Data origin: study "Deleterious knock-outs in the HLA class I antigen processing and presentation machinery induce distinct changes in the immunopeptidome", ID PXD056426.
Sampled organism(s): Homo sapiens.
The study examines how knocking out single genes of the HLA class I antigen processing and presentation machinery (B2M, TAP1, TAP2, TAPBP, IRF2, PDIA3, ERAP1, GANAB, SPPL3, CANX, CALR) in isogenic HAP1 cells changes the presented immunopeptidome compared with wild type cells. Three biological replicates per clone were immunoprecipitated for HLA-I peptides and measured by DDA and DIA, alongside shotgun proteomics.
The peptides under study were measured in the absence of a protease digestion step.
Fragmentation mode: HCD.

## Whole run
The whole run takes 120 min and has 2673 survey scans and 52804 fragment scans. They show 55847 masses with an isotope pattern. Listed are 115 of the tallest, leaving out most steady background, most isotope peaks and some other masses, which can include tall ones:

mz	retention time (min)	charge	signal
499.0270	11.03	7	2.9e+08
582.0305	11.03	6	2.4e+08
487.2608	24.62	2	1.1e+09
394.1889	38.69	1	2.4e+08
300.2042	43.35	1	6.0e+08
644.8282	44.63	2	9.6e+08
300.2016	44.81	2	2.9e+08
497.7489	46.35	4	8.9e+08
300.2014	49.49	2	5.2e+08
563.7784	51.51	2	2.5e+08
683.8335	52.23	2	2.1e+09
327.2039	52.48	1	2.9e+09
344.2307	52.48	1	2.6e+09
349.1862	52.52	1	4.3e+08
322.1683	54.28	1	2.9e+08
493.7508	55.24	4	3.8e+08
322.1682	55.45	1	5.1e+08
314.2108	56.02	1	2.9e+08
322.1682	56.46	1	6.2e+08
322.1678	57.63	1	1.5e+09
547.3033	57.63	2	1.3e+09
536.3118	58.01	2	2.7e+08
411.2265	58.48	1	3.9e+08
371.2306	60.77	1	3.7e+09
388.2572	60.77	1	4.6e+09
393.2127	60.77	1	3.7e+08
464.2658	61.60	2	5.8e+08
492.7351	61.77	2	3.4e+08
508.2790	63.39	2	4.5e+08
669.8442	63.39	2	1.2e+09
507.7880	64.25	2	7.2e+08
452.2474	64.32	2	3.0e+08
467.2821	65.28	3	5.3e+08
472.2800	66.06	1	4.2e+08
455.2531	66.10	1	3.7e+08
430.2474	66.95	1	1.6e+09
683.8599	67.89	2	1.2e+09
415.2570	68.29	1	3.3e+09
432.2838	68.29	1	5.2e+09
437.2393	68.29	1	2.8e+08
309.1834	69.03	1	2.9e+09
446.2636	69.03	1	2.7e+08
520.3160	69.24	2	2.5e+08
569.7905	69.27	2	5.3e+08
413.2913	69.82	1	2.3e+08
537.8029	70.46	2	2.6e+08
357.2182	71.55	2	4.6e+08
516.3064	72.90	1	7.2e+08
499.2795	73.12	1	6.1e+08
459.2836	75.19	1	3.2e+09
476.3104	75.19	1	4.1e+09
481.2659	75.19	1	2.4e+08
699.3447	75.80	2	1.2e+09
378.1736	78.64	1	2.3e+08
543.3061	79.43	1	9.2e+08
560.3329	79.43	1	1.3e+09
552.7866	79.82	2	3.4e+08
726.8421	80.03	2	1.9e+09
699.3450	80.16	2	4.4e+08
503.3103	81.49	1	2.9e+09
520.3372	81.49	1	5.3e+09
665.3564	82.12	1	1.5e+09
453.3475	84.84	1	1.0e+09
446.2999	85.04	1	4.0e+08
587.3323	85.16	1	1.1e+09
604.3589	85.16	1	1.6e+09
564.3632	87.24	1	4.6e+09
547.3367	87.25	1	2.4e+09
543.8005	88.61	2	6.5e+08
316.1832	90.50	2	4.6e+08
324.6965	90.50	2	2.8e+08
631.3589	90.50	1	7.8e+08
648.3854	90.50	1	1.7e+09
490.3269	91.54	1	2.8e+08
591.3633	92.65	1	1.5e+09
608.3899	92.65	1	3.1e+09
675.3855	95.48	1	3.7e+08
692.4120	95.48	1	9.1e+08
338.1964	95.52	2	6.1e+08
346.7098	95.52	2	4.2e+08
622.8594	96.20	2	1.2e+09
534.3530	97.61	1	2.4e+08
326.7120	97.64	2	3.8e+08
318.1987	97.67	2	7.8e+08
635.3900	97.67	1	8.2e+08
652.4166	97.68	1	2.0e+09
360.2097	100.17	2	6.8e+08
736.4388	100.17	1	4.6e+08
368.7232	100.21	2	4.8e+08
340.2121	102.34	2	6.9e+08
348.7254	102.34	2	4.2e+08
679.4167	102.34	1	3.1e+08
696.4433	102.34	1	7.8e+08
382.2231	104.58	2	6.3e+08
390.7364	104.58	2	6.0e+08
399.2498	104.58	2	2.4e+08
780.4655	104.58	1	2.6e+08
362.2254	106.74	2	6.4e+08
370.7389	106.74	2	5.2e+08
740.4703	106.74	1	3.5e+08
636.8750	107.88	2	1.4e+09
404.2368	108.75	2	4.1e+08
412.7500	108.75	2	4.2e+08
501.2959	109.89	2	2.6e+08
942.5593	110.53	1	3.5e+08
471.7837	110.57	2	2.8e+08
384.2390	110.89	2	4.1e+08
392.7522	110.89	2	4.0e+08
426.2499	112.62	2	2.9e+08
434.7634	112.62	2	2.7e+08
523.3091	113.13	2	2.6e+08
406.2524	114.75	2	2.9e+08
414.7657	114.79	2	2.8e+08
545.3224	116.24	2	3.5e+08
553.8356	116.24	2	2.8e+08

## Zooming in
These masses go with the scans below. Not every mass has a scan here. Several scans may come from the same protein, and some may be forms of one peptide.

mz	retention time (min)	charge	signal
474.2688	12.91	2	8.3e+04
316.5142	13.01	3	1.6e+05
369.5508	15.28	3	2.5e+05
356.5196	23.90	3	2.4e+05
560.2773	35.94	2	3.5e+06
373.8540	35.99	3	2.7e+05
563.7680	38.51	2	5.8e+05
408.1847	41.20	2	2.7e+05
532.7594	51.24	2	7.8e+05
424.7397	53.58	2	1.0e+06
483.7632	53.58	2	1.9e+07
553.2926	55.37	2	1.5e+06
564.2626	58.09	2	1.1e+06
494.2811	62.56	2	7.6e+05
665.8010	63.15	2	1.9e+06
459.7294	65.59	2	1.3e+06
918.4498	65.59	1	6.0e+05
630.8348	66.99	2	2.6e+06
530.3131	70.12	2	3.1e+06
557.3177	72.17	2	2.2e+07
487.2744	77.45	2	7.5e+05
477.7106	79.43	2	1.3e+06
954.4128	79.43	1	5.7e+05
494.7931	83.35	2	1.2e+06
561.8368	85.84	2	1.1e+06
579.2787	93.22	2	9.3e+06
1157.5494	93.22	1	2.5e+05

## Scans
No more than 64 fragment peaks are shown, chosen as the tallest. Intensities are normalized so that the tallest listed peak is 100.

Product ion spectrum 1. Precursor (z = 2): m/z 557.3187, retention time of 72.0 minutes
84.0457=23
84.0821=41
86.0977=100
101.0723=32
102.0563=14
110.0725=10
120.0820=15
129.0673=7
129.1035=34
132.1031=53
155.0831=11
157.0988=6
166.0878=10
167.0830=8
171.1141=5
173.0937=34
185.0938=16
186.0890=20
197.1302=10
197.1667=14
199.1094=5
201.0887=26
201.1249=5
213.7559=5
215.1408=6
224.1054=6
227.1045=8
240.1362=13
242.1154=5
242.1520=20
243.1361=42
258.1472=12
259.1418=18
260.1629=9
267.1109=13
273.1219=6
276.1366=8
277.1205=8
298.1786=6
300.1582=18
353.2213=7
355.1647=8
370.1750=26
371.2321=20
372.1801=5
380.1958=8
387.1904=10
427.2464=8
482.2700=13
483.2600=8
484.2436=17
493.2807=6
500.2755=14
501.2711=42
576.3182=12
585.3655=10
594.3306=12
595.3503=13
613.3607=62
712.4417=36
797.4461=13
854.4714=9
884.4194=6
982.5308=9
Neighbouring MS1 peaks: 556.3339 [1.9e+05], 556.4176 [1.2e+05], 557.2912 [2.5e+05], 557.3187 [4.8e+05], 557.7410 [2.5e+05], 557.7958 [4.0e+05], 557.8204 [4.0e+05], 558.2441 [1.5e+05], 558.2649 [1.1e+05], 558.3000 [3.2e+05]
Peptide candidates: {"KEIELPSGQL": 0.99}
Source protein: RNA cytidine acetyltransferase (NAT10, Q9H0A0)
Fragment assignments:
Imm-E-H2O 84.05
Imm-K-NH3 84.08
Imm-L/I 86.10
Imm-Q 101.07
Imm-E 102.06
y1 132.10
internal PS-CO 157.10
internal PS-H2O 167.08
internal PS 185.09
internal GQ 186.09
internal PSG-H2O 224.11
b2-H2O 240.14
internal PSG 242.12
y2-H2O 242.15
y2-NH3 243.14
b2 258.15
y2 260.16
internal SGQ 273.12
b5-H2O++ 298.18
y3-NH3 300.16
b3-H2O 353.22
internal PSGQ 370.18
b3 371.23
internal EIE 372.18
y4-NH3 387.19
b4-H2O 482.27
y5-NH3 484.24
b4 500.28
y5 501.27
a5 585.37
b5-H2O 595.35
b5 613.36
b7 797.45
b8 854.47
b9 982.53

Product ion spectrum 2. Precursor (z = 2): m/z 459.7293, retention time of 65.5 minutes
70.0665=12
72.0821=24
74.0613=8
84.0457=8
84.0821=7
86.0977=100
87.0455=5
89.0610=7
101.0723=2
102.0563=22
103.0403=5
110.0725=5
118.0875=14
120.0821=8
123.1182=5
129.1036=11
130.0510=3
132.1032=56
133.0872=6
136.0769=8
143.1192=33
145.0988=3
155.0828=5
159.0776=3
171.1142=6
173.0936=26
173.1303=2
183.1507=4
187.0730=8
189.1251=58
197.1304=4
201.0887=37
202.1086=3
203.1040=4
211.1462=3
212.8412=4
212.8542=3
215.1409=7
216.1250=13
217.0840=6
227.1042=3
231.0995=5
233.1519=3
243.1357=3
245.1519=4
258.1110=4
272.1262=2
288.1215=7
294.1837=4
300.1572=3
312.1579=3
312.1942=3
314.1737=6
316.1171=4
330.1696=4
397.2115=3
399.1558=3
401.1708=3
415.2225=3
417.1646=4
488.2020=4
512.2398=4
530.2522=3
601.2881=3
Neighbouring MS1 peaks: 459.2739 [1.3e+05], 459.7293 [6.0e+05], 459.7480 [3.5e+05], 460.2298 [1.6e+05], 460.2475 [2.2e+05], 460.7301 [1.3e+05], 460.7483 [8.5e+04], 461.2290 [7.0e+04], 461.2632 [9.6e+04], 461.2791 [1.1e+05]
Peptide candidates: {"AEITDAEGL": 0.99}
Source protein: Dynactin subunit 1 (DCTN1, Q14203)
Fragment assignments:
Imm-T 74.06
Imm-E-H2O 84.05
Imm-L/I 86.10
Imm-E 102.06
y1 132.10
internal DA-CO 159.08
y2-H2O 171.11
a2 173.09
internal DA 187.07
y2 189.13
internal IT-H2O 197.13
b2 201.09
internal IT 215.14
internal TD 217.08
internal EI 243.14
internal AEG 258.11
internal TDA 288.12
y3-H2O 300.16
internal ITD-H2O 312.16
b3 314.17
internal DAE 316.12
internal ITD 330.17
b4-H2O 397.21
b4 415.22
internal TDAE 417.16
b5-H2O 512.24
b5 530.25
b6 601.29

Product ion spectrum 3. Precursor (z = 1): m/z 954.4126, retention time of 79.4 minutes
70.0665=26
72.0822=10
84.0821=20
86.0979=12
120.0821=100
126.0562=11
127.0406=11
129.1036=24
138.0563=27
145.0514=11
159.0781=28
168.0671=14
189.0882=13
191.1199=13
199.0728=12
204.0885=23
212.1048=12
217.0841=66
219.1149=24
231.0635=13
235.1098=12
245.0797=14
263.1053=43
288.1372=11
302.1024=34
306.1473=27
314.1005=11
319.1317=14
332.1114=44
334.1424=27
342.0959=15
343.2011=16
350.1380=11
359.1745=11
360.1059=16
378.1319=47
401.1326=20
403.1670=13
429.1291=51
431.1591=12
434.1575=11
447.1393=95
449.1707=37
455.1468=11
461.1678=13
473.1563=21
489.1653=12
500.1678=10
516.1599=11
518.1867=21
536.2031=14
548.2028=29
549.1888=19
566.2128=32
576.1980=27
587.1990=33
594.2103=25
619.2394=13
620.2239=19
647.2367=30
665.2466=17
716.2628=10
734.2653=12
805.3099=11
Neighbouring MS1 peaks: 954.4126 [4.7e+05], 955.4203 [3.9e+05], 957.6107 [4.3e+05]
Peptide candidates: {"SEDDFASAL": 0.99}
Source protein: Tetratricopeptide repeat protein 14 (TTC14, Q96N46)
Fragment assignments:
Imm-L/I 86.10
Imm-F 120.08
a2 189.09
b2 217.08
internal FAS-H2O 288.14
internal FAS 306.15
b3 332.11
internal DFA 334.14
internal EDD-H2O 342.10
y4-H2O 343.20
internal EDD 360.11
internal DDF 378.13
b4-H2O 429.13
b4 447.14
internal DDFA 449.17
a5 566.21
b5-H2O 576.20
b5 594.21
b6-H2O 647.24
b6 665.25
b7-H2O 734.27
b8-H2O 805.31

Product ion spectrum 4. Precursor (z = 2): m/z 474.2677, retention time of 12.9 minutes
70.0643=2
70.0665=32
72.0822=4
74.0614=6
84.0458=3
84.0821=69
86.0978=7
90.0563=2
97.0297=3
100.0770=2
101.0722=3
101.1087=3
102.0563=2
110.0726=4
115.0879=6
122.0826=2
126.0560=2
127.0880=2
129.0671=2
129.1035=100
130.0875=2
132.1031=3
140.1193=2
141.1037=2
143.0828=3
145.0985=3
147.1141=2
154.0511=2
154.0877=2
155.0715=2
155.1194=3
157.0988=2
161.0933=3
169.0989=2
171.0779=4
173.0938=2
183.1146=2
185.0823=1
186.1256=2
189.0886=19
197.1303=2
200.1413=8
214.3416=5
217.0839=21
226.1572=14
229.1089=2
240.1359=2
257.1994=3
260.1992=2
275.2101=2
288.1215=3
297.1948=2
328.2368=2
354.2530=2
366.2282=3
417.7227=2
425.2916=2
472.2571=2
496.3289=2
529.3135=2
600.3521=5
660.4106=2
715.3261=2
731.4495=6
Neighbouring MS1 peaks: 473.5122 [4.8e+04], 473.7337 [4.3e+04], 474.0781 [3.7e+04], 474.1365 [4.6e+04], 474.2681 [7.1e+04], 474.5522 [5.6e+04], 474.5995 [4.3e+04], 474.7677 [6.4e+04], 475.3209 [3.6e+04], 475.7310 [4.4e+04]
Peptide candidates: {"SEASKNAKL": 0.85, "SEALASTRI": 0.15}
Another sequence also explains some of the peaks.
Source protein: WD repeat and FYVE domain-containing protein 3 (WDFY3, Q8IZQ1)
Fragment assignments (first sequence):
Imm-E-H2O 84.05
Imm-K-NH3 84.08
Imm-L/I 86.10
Imm-K 101.11
Imm-E 102.06
y1 132.10
a2 189.09
b2 217.08
y2 260.20
b3 288.12
y7++ 366.23
y6 660.41
y7 731.45

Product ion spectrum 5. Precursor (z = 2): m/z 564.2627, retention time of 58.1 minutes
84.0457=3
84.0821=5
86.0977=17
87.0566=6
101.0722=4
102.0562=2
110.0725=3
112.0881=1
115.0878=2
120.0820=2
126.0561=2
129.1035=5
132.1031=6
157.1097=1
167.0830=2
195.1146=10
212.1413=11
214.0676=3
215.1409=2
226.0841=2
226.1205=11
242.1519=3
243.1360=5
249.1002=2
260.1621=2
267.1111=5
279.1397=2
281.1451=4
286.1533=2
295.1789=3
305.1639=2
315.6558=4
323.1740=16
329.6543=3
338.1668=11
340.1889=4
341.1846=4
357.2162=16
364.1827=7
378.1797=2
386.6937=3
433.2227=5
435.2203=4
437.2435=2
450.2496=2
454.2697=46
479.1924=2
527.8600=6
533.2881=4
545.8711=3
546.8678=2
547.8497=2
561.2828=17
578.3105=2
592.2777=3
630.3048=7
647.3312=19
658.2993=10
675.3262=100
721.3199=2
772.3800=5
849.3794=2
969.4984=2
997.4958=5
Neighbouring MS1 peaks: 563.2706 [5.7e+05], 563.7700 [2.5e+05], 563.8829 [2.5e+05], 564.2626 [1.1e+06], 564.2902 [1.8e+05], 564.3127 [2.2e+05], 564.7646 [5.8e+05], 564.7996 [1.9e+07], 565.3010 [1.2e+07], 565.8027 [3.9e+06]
Peptide candidates: {"HEPDIEQM[+15.9949]L": 0.90}
Source protein: Stonin-1 (STON1, Q9Y6Q2)
Fragment assignments:
Imm-E-H2O 84.05
Imm-L/I 86.10
Imm-Q 101.07
Imm-E 102.06
Imm-H 110.07
y1 132.10
y2-CH4SO 215.14
b2-H2O 249.10
b2 267.11
y2 279.14
b4 479.19
b5 592.28
b6 721.32
b7 849.38

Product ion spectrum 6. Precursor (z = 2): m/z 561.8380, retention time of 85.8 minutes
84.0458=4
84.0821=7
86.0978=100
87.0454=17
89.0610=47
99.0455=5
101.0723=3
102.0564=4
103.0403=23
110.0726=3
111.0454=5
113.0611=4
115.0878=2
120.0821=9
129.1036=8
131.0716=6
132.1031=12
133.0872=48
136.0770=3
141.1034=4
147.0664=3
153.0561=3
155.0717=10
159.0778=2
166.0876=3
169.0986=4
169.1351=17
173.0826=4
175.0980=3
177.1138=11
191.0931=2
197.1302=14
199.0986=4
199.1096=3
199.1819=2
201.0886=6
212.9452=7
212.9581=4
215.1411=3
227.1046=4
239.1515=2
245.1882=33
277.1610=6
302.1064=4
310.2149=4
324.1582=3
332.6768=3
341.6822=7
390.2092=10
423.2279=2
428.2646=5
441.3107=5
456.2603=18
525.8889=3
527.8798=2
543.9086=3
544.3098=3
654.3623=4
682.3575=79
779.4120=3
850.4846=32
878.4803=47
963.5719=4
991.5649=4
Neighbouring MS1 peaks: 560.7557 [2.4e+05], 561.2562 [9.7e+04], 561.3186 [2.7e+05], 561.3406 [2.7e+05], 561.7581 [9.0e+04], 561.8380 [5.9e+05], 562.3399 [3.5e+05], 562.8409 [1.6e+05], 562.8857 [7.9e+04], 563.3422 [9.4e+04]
Peptide candidates: {"REAVPEPVLL": 0.99}
Source protein: Transforming growth factor beta-1 proprotein (TGFB1, P01137)
Fragment assignments:
Imm-E-H2O 84.05
Imm-L/I 86.10
Imm-E 102.06
y1 132.10
internal VP-CO 169.14
internal VP 197.13
internal PE-CO 199.11
internal EA 201.09
internal PE 227.10
y2 245.19
b5++ 277.16
internal PVL 310.21
internal PEP 324.16
b6-H2O++ 332.68
b6++ 341.68
b7++ 390.21
internal VPEP 423.23
a4 428.26
y4 441.31
b4 456.26
a6 654.36
b6 682.36
b7 779.41
a8 850.48
b8 878.48
a9 963.57
b9 991.56

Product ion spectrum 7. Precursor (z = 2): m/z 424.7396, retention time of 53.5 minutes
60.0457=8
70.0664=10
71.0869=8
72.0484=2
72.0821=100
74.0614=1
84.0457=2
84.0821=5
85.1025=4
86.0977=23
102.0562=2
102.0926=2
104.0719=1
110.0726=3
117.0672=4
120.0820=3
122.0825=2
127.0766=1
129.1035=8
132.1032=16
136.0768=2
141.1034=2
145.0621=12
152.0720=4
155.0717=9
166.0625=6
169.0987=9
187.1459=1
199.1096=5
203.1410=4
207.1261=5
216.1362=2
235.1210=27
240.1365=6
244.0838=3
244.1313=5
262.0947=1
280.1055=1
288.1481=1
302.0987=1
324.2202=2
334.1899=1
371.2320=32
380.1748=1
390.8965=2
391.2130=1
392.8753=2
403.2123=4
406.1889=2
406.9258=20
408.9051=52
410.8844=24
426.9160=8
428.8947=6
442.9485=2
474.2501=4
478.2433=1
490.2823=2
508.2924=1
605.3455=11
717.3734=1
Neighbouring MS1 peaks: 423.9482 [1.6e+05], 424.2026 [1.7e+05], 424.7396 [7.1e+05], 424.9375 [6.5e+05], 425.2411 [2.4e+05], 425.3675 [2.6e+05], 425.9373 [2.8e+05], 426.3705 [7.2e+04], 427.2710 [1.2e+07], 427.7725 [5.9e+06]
Peptide candidates: {"SGVPHPAAL": 0.99}
Source protein: Regulatory factor X-associated protein (RFXAP, O00287)
Fragment assignments:
a1 60.05
Imm-P 70.07
Imm-V 72.08
Imm-L/I 86.10
Imm-H 110.07
a2 117.07
y1 132.10
internal PA-CO 141.10
b2 145.06
internal PA 169.10
y2 203.14
internal PH-CO 207.13
a3 216.14
internal PH 235.12
internal PAA 240.14
b3 244.13
internal VPH 334.19
y4 371.23
internal GVPH 391.21
internal PHPA 403.21
internal PHPAA 474.25
b5 478.24
y5 508.29
y6 605.35
b8 717.37

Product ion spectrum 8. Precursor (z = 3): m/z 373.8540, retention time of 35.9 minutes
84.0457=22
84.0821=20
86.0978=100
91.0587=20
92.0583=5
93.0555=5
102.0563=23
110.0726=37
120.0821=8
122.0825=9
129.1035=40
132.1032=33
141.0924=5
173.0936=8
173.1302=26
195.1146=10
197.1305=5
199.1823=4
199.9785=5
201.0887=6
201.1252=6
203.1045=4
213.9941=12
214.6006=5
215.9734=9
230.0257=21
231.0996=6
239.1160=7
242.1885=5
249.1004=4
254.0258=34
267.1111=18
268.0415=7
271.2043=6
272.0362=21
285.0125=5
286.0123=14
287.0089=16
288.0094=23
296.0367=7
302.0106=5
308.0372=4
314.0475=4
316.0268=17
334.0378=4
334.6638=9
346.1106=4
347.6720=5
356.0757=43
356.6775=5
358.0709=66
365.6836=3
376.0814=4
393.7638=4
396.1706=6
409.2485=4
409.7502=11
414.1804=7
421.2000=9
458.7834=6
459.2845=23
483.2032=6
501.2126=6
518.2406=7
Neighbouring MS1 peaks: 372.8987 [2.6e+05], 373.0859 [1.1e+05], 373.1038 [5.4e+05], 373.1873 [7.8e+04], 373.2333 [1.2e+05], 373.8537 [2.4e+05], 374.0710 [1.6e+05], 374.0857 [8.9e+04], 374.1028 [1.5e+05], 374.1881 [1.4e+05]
Peptide candidates: {"HEFSKTEEL": 0.99}
Source protein: X-linked retinitis pigmentosa GTPase regulator (RPGR, Q92834)
Fragment assignments:
Imm-E-H2O 84.05
Imm-K-NH3 84.08
Imm-L/I 86.10
Imm-E 102.06
Imm-H 110.07
Imm-F 120.08
y1 132.10
a2 239.12
b2-H2O 249.10
b2 267.11
b6-H2O++ 356.68
b6++ 365.68
b3-H2O 396.17
b3 414.18
b7-H2O++ 421.20
b4-H2O 483.20
b4 501.21

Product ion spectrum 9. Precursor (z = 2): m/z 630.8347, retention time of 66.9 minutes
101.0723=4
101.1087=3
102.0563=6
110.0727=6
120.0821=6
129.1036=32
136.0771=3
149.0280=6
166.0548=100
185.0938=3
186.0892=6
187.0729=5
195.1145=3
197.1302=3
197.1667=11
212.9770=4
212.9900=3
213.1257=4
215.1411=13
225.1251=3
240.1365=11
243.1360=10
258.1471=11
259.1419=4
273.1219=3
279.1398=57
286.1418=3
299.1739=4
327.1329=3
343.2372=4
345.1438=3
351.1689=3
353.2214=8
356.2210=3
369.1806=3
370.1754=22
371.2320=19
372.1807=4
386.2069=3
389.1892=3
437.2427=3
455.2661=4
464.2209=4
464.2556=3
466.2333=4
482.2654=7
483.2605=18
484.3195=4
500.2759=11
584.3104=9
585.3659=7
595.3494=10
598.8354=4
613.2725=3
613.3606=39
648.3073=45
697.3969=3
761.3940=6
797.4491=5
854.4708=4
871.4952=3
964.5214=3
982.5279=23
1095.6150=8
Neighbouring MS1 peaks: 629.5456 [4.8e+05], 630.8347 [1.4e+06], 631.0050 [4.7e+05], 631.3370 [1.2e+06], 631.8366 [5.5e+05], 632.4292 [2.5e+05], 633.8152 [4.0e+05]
Against scan 1, this peptide measures about 147.03 Da heavier. Shared peaks include scan 1's b2, b3, b4, b5, b7, b8 and b9. Moved by the same mass: that scan's y1 to 279.14 (y2 here), y5 to 648.31 (y6 here).
Peptide candidates: {"KEIELPSGQLM[+15.9949]": 0.99}
Source protein: RNA cytidine acetyltransferase (NAT10, Q9H0A0)
Fragment assignments:
Imm-Q 101.07
a1 101.11
Imm-E 102.06
y1 166.05
internal PS 185.09
internal GQ 186.09
y2-CH4SO 215.14
internal EI-H2O 225.13
b2-H2O 240.14
internal EI 243.14
b2 258.15
internal SGQ 273.12
y2 279.14
internal GQL 299.17
a3 343.24
b3-H2O 353.22
internal IEL 356.22
internal PSGQ 370.18
b3 371.23
internal EIE 372.18
internal SGQL 386.21
y3-H2O 389.19
y4 464.22
b4-H2O 482.27
internal PSGQL 483.26
b4 500.28
y6-CH4SO 584.31
a5 585.37
b5-H2O 595.35
precursor-CH4SO++ 598.84
b5 613.36
y6 648.31
y7-CH4SO 697.40
y7 761.39
b7 797.45
b8 854.47
b9-H2O 964.52
b9 982.53
b10 1095.62

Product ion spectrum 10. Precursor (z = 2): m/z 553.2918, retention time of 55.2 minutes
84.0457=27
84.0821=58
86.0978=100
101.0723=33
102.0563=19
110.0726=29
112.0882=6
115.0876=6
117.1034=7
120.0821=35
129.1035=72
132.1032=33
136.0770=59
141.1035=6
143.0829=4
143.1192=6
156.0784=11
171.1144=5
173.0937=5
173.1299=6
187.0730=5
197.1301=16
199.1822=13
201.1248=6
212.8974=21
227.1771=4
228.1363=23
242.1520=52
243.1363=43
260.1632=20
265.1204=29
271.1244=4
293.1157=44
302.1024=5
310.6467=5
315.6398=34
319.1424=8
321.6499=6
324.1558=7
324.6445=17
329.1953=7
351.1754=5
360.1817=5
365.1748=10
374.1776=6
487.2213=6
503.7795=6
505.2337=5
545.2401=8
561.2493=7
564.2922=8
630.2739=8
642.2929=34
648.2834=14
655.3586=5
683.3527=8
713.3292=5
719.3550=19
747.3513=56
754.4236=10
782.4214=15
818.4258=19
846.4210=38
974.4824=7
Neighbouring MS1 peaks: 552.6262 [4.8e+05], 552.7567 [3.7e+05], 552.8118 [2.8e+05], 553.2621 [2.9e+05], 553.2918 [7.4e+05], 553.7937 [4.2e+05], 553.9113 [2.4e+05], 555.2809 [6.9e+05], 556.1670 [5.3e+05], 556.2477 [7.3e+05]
Peptide candidates: {"REM[+15.9949]QSVVQL": 0.99}
Source protein: ESF1 homolog (ESF1, Q9H501)
Fragment assignments:
Imm-E-H2O 84.05
Imm-L/I 86.10
Imm-Q 101.07
Imm-E 102.06
Imm-R-NH3 112.09
y1 132.10
y2-H2O 242.15
y2-NH3 243.14
y2 260.16
b5-H2O++ 315.64
b5++ 324.64
b6-H2O++ 365.17
b6++ 374.18
b4 561.25
b5-H2O 630.27
b5 648.28
b6-CH4SO 683.35
a6 719.36
b6 747.35
b7-CH4SO 782.42
a7 818.43
b7 846.42
b8 974.48

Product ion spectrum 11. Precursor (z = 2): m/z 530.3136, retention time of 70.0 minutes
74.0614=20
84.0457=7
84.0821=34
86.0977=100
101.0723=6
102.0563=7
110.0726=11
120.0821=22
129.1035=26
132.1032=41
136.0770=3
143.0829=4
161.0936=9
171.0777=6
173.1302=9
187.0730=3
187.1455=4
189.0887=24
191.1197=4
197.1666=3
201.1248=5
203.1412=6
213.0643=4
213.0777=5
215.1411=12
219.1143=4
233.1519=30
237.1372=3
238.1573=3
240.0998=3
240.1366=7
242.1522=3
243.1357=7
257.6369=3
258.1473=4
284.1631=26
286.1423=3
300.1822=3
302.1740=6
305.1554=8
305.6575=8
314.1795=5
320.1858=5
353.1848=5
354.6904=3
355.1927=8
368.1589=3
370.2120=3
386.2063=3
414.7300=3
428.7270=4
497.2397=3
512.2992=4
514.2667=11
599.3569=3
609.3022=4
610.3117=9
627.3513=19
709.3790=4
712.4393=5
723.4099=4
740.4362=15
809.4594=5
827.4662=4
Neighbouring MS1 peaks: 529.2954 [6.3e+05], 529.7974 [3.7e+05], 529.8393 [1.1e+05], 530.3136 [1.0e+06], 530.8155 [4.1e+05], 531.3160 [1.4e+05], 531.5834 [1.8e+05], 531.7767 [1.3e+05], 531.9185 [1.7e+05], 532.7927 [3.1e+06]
Peptide candidates: {"KEQQLLSTL": 0.99}
Source protein: Chromosome-associated kinesin KIF4A (KIF4A, O95239)
Fragment assignments:
Imm-T 74.06
Imm-E-H2O 84.05
Imm-K-NH3 84.08
Imm-L/I 86.10
Imm-Q 101.07
Imm-E 102.06
y1 132.10
internal ST-CO 161.09
internal ST-H2O 171.08
internal LS-CO 173.13
internal ST 189.09
internal LS 201.12
y2-H2O 215.14
y2 233.15
b2-H2O 240.14
internal QL 242.15
b4++ 257.64
b2 258.15
y3-H2O 302.17
b5++ 314.18
y3 320.19
internal QQL 370.21
b3 386.21
b4-NH3 497.24
b4 514.27
a5 599.36
b5 627.35
a6 712.44
b6-NH3 723.41
b6 740.44
b7-H2O 809.46
b7 827.47

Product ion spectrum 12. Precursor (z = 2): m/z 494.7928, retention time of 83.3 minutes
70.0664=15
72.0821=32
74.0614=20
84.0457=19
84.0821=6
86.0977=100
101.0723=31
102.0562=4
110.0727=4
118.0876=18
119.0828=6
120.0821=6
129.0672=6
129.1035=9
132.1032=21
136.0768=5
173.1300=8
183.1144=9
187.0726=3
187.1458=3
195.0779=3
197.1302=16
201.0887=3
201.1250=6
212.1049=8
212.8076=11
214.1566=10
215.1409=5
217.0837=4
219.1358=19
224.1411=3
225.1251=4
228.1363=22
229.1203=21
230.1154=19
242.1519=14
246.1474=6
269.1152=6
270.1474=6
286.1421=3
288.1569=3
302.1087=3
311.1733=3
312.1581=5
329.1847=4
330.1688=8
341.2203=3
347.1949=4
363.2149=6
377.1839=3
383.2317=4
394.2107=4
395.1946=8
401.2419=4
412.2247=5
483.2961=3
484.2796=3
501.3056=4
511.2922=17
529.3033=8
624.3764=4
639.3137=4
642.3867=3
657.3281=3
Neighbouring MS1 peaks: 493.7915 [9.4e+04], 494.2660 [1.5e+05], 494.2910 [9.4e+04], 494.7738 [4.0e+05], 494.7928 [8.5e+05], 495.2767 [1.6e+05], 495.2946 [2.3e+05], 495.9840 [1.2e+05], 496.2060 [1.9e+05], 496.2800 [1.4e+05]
Peptide candidates: unknown

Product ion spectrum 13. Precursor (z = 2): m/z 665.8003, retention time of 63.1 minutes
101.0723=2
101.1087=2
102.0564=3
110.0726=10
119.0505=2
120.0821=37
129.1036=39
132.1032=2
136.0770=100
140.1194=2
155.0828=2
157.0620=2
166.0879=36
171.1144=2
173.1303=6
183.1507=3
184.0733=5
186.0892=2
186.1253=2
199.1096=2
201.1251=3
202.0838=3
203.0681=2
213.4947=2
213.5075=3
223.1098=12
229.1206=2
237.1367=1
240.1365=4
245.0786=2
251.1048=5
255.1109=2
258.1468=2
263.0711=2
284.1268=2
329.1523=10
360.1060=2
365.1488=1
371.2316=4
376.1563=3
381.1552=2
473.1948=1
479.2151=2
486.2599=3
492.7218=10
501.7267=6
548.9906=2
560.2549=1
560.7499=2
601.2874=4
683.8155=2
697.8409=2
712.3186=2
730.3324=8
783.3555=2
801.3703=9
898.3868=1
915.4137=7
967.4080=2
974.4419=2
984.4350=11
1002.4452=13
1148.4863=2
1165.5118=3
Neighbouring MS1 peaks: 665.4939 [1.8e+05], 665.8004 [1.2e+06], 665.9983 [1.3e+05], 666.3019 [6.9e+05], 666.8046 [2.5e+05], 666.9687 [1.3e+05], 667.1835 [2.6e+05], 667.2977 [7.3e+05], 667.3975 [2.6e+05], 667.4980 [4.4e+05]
Peptide candidates: {"KEIDDEANSYF": 0.99}
Source protein: CCR4-NOT transcription complex subunit 1 (CNOT1, A5YKK6)
Fragment assignments:
a1 101.11
Imm-E 102.06
Imm-F 120.08
Imm-Y 136.08
y1 166.09
internal NS-H2O 184.07
internal AN 186.09
internal ID-CO 201.13
internal NS 202.08
internal SY-CO 223.11
internal ID 229.12
b2-H2O 240.14
internal DE 245.08
internal SY 251.10
b2 258.15
y2 329.15
internal DDE 360.11
internal NSY 365.15
b3 371.23
internal EIDD 473.19
b4 486.26
b9-H2O++ 492.72
b9++ 501.73
b5 601.29
b6-H2O 712.32
b6 730.33
b7-H2O 783.36
b7 801.37
b8-NH3 898.39
b8 915.41
a9 974.44
b9-H2O 984.44
b9 1002.45
b10-NH3 1148.49
b10 1165.51

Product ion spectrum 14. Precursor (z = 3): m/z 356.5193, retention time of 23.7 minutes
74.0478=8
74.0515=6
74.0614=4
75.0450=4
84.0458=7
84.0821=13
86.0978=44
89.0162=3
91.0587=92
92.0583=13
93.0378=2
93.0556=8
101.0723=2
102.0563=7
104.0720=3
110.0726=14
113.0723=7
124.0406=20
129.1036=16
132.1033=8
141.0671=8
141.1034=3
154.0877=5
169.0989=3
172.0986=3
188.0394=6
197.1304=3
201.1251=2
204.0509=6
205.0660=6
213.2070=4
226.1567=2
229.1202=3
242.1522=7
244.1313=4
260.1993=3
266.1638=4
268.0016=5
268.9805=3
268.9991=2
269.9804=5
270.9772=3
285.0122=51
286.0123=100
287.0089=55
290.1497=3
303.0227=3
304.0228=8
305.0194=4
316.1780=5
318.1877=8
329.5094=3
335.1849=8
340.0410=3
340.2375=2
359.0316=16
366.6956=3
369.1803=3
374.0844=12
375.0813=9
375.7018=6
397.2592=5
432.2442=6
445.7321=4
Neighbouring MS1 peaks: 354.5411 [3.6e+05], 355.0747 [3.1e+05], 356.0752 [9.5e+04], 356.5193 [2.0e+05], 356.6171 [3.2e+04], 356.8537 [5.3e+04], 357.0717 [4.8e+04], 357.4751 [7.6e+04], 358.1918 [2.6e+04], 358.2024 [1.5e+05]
Peptide candidates: {"GM[+15.9949]LDTHHKL": 0.99}
Source protein: Eukaryotic translation initiation factor 5 (EIF5, P55010)
Fragment assignments:
Imm-T 74.06
Imm-K-NH3 84.08
Imm-L/I 86.10
Imm-H 110.07
y1 132.10
b2-CH4SO 141.07
b2 205.07
y2 260.20
y5++ 318.19
precursor-CH4SO+++ 335.18
y6-H2O++ 366.70
b4-CH4SO 369.18
y6++ 375.70
y3 397.26
y7++ 432.24

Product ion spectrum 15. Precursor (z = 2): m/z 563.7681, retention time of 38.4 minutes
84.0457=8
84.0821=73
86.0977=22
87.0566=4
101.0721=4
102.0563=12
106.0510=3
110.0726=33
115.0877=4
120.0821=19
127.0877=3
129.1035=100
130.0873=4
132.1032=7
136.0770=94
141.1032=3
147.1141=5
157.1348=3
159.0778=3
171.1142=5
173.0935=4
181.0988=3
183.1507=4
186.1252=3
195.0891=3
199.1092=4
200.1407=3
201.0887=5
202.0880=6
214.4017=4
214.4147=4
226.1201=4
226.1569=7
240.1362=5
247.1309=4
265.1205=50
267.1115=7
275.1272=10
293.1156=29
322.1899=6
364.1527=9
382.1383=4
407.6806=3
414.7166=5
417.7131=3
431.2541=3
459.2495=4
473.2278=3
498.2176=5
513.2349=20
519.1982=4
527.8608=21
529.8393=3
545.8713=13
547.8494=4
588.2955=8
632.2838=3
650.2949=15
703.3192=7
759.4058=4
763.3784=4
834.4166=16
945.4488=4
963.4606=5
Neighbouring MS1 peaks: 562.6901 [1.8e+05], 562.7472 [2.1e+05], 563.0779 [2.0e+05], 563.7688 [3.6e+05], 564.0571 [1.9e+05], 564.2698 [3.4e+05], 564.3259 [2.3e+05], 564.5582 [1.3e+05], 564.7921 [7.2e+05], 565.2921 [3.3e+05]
Peptide candidates: {"YEAIHHEDL": 0.99}
Source protein: Tyrosine-protein kinase HCK (HCK, P08631)
Fragment assignments:
Imm-E-H2O 84.05
Imm-L/I 86.10
Imm-E 102.06
Imm-H 110.07
y1 132.10
Imm-Y 136.08
internal EA-CO 173.09
internal EA 201.09
y2 247.13
a2 265.12
internal HE 267.11
internal HH 275.13
b2 293.12
internal AIH 322.19
b3 364.15
internal HED 382.14
y7++ 417.71
internal AIHH 459.25
y8-H2O++ 473.23
b8++ 498.22
y4 513.23
internal HHED 519.20
y5-H2O 632.28
y5 650.29
y6 763.38
y7 834.42
y8-H2O 945.45
y8 963.46

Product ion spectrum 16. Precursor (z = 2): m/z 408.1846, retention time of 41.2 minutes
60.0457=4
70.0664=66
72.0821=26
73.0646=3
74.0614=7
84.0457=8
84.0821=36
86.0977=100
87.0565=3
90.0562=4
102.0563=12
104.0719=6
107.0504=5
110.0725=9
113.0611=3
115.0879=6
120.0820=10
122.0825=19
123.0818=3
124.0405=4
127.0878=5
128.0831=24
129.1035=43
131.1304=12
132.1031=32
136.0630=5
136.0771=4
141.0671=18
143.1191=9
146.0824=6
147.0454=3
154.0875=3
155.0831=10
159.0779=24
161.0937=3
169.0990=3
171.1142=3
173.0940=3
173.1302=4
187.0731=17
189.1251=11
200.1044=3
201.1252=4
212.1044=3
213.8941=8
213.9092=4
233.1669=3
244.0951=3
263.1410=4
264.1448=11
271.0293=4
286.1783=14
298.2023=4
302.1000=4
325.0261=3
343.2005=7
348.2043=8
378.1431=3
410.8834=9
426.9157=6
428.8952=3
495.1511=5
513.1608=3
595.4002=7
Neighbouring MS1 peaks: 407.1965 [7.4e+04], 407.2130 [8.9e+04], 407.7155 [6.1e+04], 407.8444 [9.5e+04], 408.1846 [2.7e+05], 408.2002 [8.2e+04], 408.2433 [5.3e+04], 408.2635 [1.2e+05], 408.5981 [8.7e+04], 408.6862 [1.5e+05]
Peptide candidates: {"GEGDNGPGL": 0.99}
Source protein: NAD-dependent protein deacetylase sirtuin-1 (SIRT1, Q96EB6)
Fragment assignments:
Imm-P 70.07
Imm-E-H2O 84.05
Imm-L/I 86.10
Imm-N 87.06
Imm-E 102.06
y1 132.10
a2 159.08
y2-H2O 171.11
b2 187.07
y2 189.13
internal GPG 212.10
b3 244.10
y3 286.18
internal EGD 302.10
y4 343.20
b6-NH3 513.16

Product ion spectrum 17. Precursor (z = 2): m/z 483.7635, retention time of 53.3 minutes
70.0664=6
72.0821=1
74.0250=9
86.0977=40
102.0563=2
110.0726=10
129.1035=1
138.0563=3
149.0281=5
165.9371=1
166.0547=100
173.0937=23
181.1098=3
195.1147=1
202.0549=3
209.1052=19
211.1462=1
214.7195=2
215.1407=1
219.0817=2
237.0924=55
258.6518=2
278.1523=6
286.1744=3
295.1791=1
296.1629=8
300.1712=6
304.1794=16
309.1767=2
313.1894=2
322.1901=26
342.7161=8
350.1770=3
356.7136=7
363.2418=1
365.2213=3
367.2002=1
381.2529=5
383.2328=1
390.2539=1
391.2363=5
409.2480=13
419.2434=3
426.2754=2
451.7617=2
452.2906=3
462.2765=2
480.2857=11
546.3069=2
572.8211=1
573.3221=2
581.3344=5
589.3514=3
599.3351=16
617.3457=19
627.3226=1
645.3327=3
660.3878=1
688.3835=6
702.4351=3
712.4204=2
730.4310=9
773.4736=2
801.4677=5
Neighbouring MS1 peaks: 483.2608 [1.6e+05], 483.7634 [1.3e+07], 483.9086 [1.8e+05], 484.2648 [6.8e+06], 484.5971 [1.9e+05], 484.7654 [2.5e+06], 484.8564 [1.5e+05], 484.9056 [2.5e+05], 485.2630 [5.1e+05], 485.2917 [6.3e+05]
Peptide candidates: {"HAIPPTLAM[+15.9949]": 0.98}
Source protein: CCR4-NOT transcription complex subunit 1 (CNOT1, A5YKK6)
Fragment assignments:
Imm-P 70.07
Imm-L/I 86.10
y1-CH4SO 102.06
Imm-H 110.07
y1 166.05
y2-CH4SO 173.09
a2 181.11
internal PP 195.11
b2 209.11
internal IP 211.15
internal TL 215.14
y2-H2O 219.08
y2 237.09
b5++ 258.65
internal PPT-H2O 278.15
y3-CH4SO 286.17
internal PPT 296.16
b6-H2O++ 300.17
b3-H2O 304.18
b6++ 309.18
b3 322.19
y3 350.18
b7-H2O++ 356.71
internal PTLA 383.23
internal IPPT 409.25
b4 419.24
precursor-CH4SO++ 451.76
internal PPTLA 480.29
y6-CH4SO 581.33
a6 589.35
b6-H2O 599.34
b6 617.35
y6-H2O 627.32
y6 645.33
a7 702.44
b7-H2O 712.42
b7 730.43
a8 773.47
b8 801.47

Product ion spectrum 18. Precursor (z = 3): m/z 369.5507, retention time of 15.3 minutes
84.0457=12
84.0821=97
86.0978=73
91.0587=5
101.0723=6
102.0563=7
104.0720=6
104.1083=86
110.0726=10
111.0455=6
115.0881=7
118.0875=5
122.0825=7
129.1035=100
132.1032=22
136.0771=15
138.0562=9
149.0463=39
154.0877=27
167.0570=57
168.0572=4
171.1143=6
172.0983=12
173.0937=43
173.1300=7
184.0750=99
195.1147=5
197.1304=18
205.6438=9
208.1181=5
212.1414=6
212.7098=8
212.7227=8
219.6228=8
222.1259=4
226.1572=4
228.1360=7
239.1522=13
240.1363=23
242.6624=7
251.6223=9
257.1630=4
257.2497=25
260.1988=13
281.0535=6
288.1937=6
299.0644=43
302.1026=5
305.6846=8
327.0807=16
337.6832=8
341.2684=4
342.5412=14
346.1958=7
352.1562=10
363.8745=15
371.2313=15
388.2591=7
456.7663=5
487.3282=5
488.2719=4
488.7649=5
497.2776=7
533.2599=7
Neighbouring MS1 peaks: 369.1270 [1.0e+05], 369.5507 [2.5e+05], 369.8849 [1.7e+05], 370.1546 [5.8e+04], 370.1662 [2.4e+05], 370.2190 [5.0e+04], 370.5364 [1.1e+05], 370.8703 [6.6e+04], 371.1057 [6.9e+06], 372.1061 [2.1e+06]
Peptide candidates: {"KM[+15.9949]KDTVQKL": 0.90}
Source protein: Kinetochore protein Nuf2 (NUF2, Q9BZD4)
Fragment assignments:
Imm-Q-NH3 84.05
Imm-K-NH3 84.08
Imm-L/I 86.10
Imm-Q 101.07
y1 132.10
b2-CH4SO 212.14
b4-NH3++ 251.62
y2 260.20
precursor-NH3+++ 363.87
y3-NH3 371.23
y3 388.26
y4 487.33
b8++ 488.27
b8++ iso1 488.76

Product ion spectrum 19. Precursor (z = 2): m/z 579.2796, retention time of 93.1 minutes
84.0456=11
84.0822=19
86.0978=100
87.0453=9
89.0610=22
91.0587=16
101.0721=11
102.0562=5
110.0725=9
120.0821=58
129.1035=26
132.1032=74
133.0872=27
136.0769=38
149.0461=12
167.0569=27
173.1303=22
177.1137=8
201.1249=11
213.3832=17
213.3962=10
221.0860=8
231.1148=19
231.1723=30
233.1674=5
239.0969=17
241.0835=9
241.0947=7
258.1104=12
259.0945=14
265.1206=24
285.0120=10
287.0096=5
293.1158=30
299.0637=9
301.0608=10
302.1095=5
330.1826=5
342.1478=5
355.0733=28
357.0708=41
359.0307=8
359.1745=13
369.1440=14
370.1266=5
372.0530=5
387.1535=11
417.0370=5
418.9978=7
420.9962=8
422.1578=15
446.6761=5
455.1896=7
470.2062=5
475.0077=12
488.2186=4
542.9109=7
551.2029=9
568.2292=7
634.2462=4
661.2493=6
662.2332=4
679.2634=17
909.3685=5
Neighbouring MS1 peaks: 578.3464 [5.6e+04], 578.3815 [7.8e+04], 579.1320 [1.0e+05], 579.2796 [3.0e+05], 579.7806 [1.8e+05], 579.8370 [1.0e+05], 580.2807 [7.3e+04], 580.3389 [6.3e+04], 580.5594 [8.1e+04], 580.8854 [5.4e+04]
Peptide candidates: {"YEEEQFTVL": 0.99}
Source protein: Ribosomal biogenesis protein LAS1L (LAS1L, Q9Y4W2)
Fragment assignments:
Imm-E-H2O 84.05
Imm-L/I 86.10
Imm-Q 101.07
Imm-E 102.06
Imm-F 120.08
y1 132.10
Imm-Y 136.08
internal TV-CO 173.13
internal TV 201.12
y2 231.17
internal EE-H2O 241.08
internal EQ 258.11
internal EE 259.09
a2 265.12
b2 293.12
internal EEQ-H2O 369.14
internal EEQ 387.15
b3 422.16
b4 551.20
b5-H2O 661.25
b5-NH3 662.23
b5 679.26
b7-H2O 909.37

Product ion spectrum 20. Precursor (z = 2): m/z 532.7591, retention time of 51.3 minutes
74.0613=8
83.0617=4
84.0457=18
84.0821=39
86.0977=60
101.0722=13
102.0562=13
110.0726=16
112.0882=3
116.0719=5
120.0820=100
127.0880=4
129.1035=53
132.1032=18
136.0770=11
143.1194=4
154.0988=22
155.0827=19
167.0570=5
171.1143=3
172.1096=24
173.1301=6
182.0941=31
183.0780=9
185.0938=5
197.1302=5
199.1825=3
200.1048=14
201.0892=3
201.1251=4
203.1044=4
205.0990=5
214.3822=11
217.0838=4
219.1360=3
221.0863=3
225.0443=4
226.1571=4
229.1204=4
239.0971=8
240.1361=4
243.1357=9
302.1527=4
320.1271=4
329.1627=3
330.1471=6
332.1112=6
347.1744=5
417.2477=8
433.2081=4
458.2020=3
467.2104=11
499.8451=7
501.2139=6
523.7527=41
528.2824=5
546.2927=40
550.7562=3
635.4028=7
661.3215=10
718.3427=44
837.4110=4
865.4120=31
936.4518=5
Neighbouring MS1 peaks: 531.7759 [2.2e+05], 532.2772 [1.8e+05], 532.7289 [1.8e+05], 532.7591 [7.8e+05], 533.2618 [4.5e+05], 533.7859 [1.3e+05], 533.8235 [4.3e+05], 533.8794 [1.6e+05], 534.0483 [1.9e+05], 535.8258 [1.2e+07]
Peptide candidates: {"QAFGDEREL": 0.99}
Source protein: Zinc finger protein 711 (ZNF711, Q9Y462)
Fragment assignments:
Imm-E-H2O 84.05
Imm-L/I 86.10
a1 101.07
Imm-E 102.06
Imm-R-NH3 112.09
Imm-F 120.08
y1 132.10
a2 172.11
b2-H2O 182.09
b2-NH3 183.08
b2 200.10
internal FG 205.10
y2-H2O 243.14
internal FGD 320.13
b3-H2O 329.16
b3-NH3 330.15
b3 347.17
y3 417.25
y7++ 433.21
b8-H2O++ 458.20
b8++ 467.21
b5-H2O 501.21
precursor-H2O++ 523.75
y4-H2O 528.28
y4 546.29
y5 661.32
y6 718.34
y7 865.41
y8 936.45

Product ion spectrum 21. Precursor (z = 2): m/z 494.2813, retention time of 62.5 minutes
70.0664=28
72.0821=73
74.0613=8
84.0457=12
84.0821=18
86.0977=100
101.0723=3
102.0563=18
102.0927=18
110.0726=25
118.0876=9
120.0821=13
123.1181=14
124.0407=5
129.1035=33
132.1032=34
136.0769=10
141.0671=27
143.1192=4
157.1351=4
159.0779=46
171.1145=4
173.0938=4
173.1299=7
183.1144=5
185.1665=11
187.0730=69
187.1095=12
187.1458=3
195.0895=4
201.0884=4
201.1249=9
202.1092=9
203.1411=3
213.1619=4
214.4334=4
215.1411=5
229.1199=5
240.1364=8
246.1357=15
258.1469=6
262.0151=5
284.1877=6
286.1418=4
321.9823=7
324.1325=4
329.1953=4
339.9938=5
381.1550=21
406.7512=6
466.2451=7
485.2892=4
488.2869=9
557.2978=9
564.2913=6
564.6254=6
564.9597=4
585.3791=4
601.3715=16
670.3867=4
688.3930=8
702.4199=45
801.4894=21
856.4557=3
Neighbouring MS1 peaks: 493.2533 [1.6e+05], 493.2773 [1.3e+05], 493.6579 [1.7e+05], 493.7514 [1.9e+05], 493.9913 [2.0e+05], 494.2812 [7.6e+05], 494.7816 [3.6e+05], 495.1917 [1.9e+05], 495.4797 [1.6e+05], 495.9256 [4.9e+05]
Peptide candidates: {"GEVTIREAL": 0.99}
Source protein: Cytoplasmic dynein 2 heavy chain 1 (DYNC2H1, Q8NCM8)
Fragment assignments:
Imm-V 72.08
Imm-T 74.06
Imm-E-H2O 84.05
Imm-L/I 86.10
Imm-E 102.06
y1 132.10
a2 159.08
internal EA-CO 173.09
internal VT-CO 173.13
internal VT-H2O 183.11
b2 187.07
internal TI-CO 187.15
internal EA 201.09
internal VT 201.12
y2 203.14
internal TI 215.14
internal EV 229.12
a3 258.15
b3 286.14
y4 488.29
y5 601.37
y6 702.42
y7 801.49
b8 856.46

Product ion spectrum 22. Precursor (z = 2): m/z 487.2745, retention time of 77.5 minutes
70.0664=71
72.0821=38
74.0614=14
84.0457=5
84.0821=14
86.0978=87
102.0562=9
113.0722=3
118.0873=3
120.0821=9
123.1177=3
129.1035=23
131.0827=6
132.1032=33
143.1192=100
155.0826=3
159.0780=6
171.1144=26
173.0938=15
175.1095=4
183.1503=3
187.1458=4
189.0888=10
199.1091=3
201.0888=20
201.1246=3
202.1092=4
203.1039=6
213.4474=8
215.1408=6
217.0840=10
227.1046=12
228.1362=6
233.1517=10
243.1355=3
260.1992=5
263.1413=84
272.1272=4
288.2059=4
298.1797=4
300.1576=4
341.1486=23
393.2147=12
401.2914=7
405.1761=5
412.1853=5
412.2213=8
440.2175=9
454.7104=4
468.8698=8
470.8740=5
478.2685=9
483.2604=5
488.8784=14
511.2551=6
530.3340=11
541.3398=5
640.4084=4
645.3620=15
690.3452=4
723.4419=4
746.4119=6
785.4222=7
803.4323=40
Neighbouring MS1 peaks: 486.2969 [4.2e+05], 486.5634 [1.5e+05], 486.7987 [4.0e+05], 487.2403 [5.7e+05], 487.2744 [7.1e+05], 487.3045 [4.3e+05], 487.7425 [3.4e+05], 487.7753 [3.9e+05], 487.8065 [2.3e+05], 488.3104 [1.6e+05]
Peptide candidates: {"GLGTDELRL": 0.99}
Source protein: Ribosomal biogenesis protein LAS1L (LAS1L, Q9Y4W2)
Fragment assignments:
Imm-T 74.06
Imm-E-H2O 84.05
Imm-L/I 86.10
Imm-E 102.06
internal GT-CO 131.08
y1 132.10
a2 143.12
internal GT 159.08
b2 171.11
internal TD-CO 189.09
internal EL-CO 215.14
internal TD 217.08
b3 228.14
internal EL 243.14
y2 288.21
y7-H2O++ 393.21
y3 401.29
precursor-H2O++ 478.27
y4 530.33
y5 645.36
y6 746.41
y7-H2O 785.42
y7 803.43

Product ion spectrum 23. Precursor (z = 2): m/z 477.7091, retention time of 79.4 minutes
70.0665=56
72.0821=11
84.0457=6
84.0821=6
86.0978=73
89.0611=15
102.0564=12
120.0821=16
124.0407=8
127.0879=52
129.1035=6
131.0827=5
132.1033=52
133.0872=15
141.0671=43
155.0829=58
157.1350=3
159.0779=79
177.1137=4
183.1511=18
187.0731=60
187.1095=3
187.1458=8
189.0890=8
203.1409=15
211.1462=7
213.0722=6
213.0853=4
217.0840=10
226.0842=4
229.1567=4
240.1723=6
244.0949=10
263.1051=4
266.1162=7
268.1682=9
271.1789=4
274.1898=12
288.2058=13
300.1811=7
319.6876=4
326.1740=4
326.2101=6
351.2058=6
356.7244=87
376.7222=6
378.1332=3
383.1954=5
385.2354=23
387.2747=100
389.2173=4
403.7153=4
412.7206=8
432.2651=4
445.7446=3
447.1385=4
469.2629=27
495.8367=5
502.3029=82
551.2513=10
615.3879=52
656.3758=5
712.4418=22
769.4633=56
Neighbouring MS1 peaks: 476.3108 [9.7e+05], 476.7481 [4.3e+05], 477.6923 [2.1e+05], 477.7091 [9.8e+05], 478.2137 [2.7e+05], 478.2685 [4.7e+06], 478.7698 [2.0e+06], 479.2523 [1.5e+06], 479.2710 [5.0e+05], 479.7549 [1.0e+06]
Peptide candidates: {"SEDDFASAL": 0.90}
Source protein: Tetratricopeptide repeat protein 14 (TTC14, Q96N46)
Fragment assignments:
Imm-E-H2O 84.05
Imm-L/I 86.10
Imm-E 102.06
Imm-F 120.08
y1 132.10
a2 189.09
y2 203.14
b2 217.08
b4 447.14

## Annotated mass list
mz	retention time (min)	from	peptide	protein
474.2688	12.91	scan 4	SEASKNAKL	WDFY3
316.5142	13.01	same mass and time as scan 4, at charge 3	SEASKNAKL	WDFY3
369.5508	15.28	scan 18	KM[+15.9949]KDTVQKL	NUF2
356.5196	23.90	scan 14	GM[+15.9949]LDTHHKL	EIF5
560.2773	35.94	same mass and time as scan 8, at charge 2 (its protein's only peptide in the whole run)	HEFSKTEEL	RPGR (rests on one peptide)
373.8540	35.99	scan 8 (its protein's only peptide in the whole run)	HEFSKTEEL	RPGR (rests on one peptide)
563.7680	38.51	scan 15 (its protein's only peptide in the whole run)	YEAIHHEDL	HCK (rests on one peptide)
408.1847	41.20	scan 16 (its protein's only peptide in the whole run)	GEGDNGPGL	SIRT1 (rests on one peptide)
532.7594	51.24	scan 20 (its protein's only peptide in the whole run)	QAFGDEREL	ZNF711 (rests on one peptide)
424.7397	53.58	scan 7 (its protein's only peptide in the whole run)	SGVPHPAAL	RFXAP (rests on one peptide)
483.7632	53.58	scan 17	HAIPPTLAM[+15.9949]	CNOT1
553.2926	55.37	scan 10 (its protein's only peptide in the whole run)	REM[+15.9949]QSVVQL	ESF1 (rests on one peptide)
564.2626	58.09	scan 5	HEPDIEQM[+15.9949]L	STON1
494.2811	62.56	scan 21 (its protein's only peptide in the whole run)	GEVTIREAL	DYNC2H1 (rests on one peptide)
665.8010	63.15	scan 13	KEIDDEANSYF	CNOT1
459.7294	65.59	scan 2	AEITDAEGL	DCTN1
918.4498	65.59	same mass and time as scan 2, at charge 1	AEITDAEGL	DCTN1
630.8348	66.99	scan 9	KEIELPSGQLM[+15.9949]	NAT10
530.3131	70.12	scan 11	KEQQLLSTL	KIF4A
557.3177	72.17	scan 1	KEIELPSGQL	NAT10
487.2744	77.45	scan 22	GLGTDELRL	LAS1L
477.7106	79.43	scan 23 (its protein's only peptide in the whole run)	SEDDFASAL	TTC14 (rests on one peptide)
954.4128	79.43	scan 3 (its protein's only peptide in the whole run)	SEDDFASAL	TTC14 (rests on one peptide)
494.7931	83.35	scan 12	unassigned	-
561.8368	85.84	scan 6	REAVPEPVLL	TGFB1
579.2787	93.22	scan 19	YEEEQFTVL	LAS1L
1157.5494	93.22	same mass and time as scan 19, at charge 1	YEEEQFTVL	LAS1L

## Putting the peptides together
- Scans 1 and 9: 2 peptides of RNA cytidine acetyltransferase (NAT10, Q9H0A0). These scans cover residues 882-892 of its 1025 residues.
- Scans 13 and 17: 2 peptides of CCR4-NOT transcription complex subunit 1 (CNOT1, A5YKK6). These scans cover residues 842-852 and 1624-1632 of its 2376 residues.
- Scans 19 and 22: 2 peptides of Ribosomal biogenesis protein LAS1L (LAS1L, Q9Y4W2). These scans cover residues 105-113 and 276-284 of its 734 residues.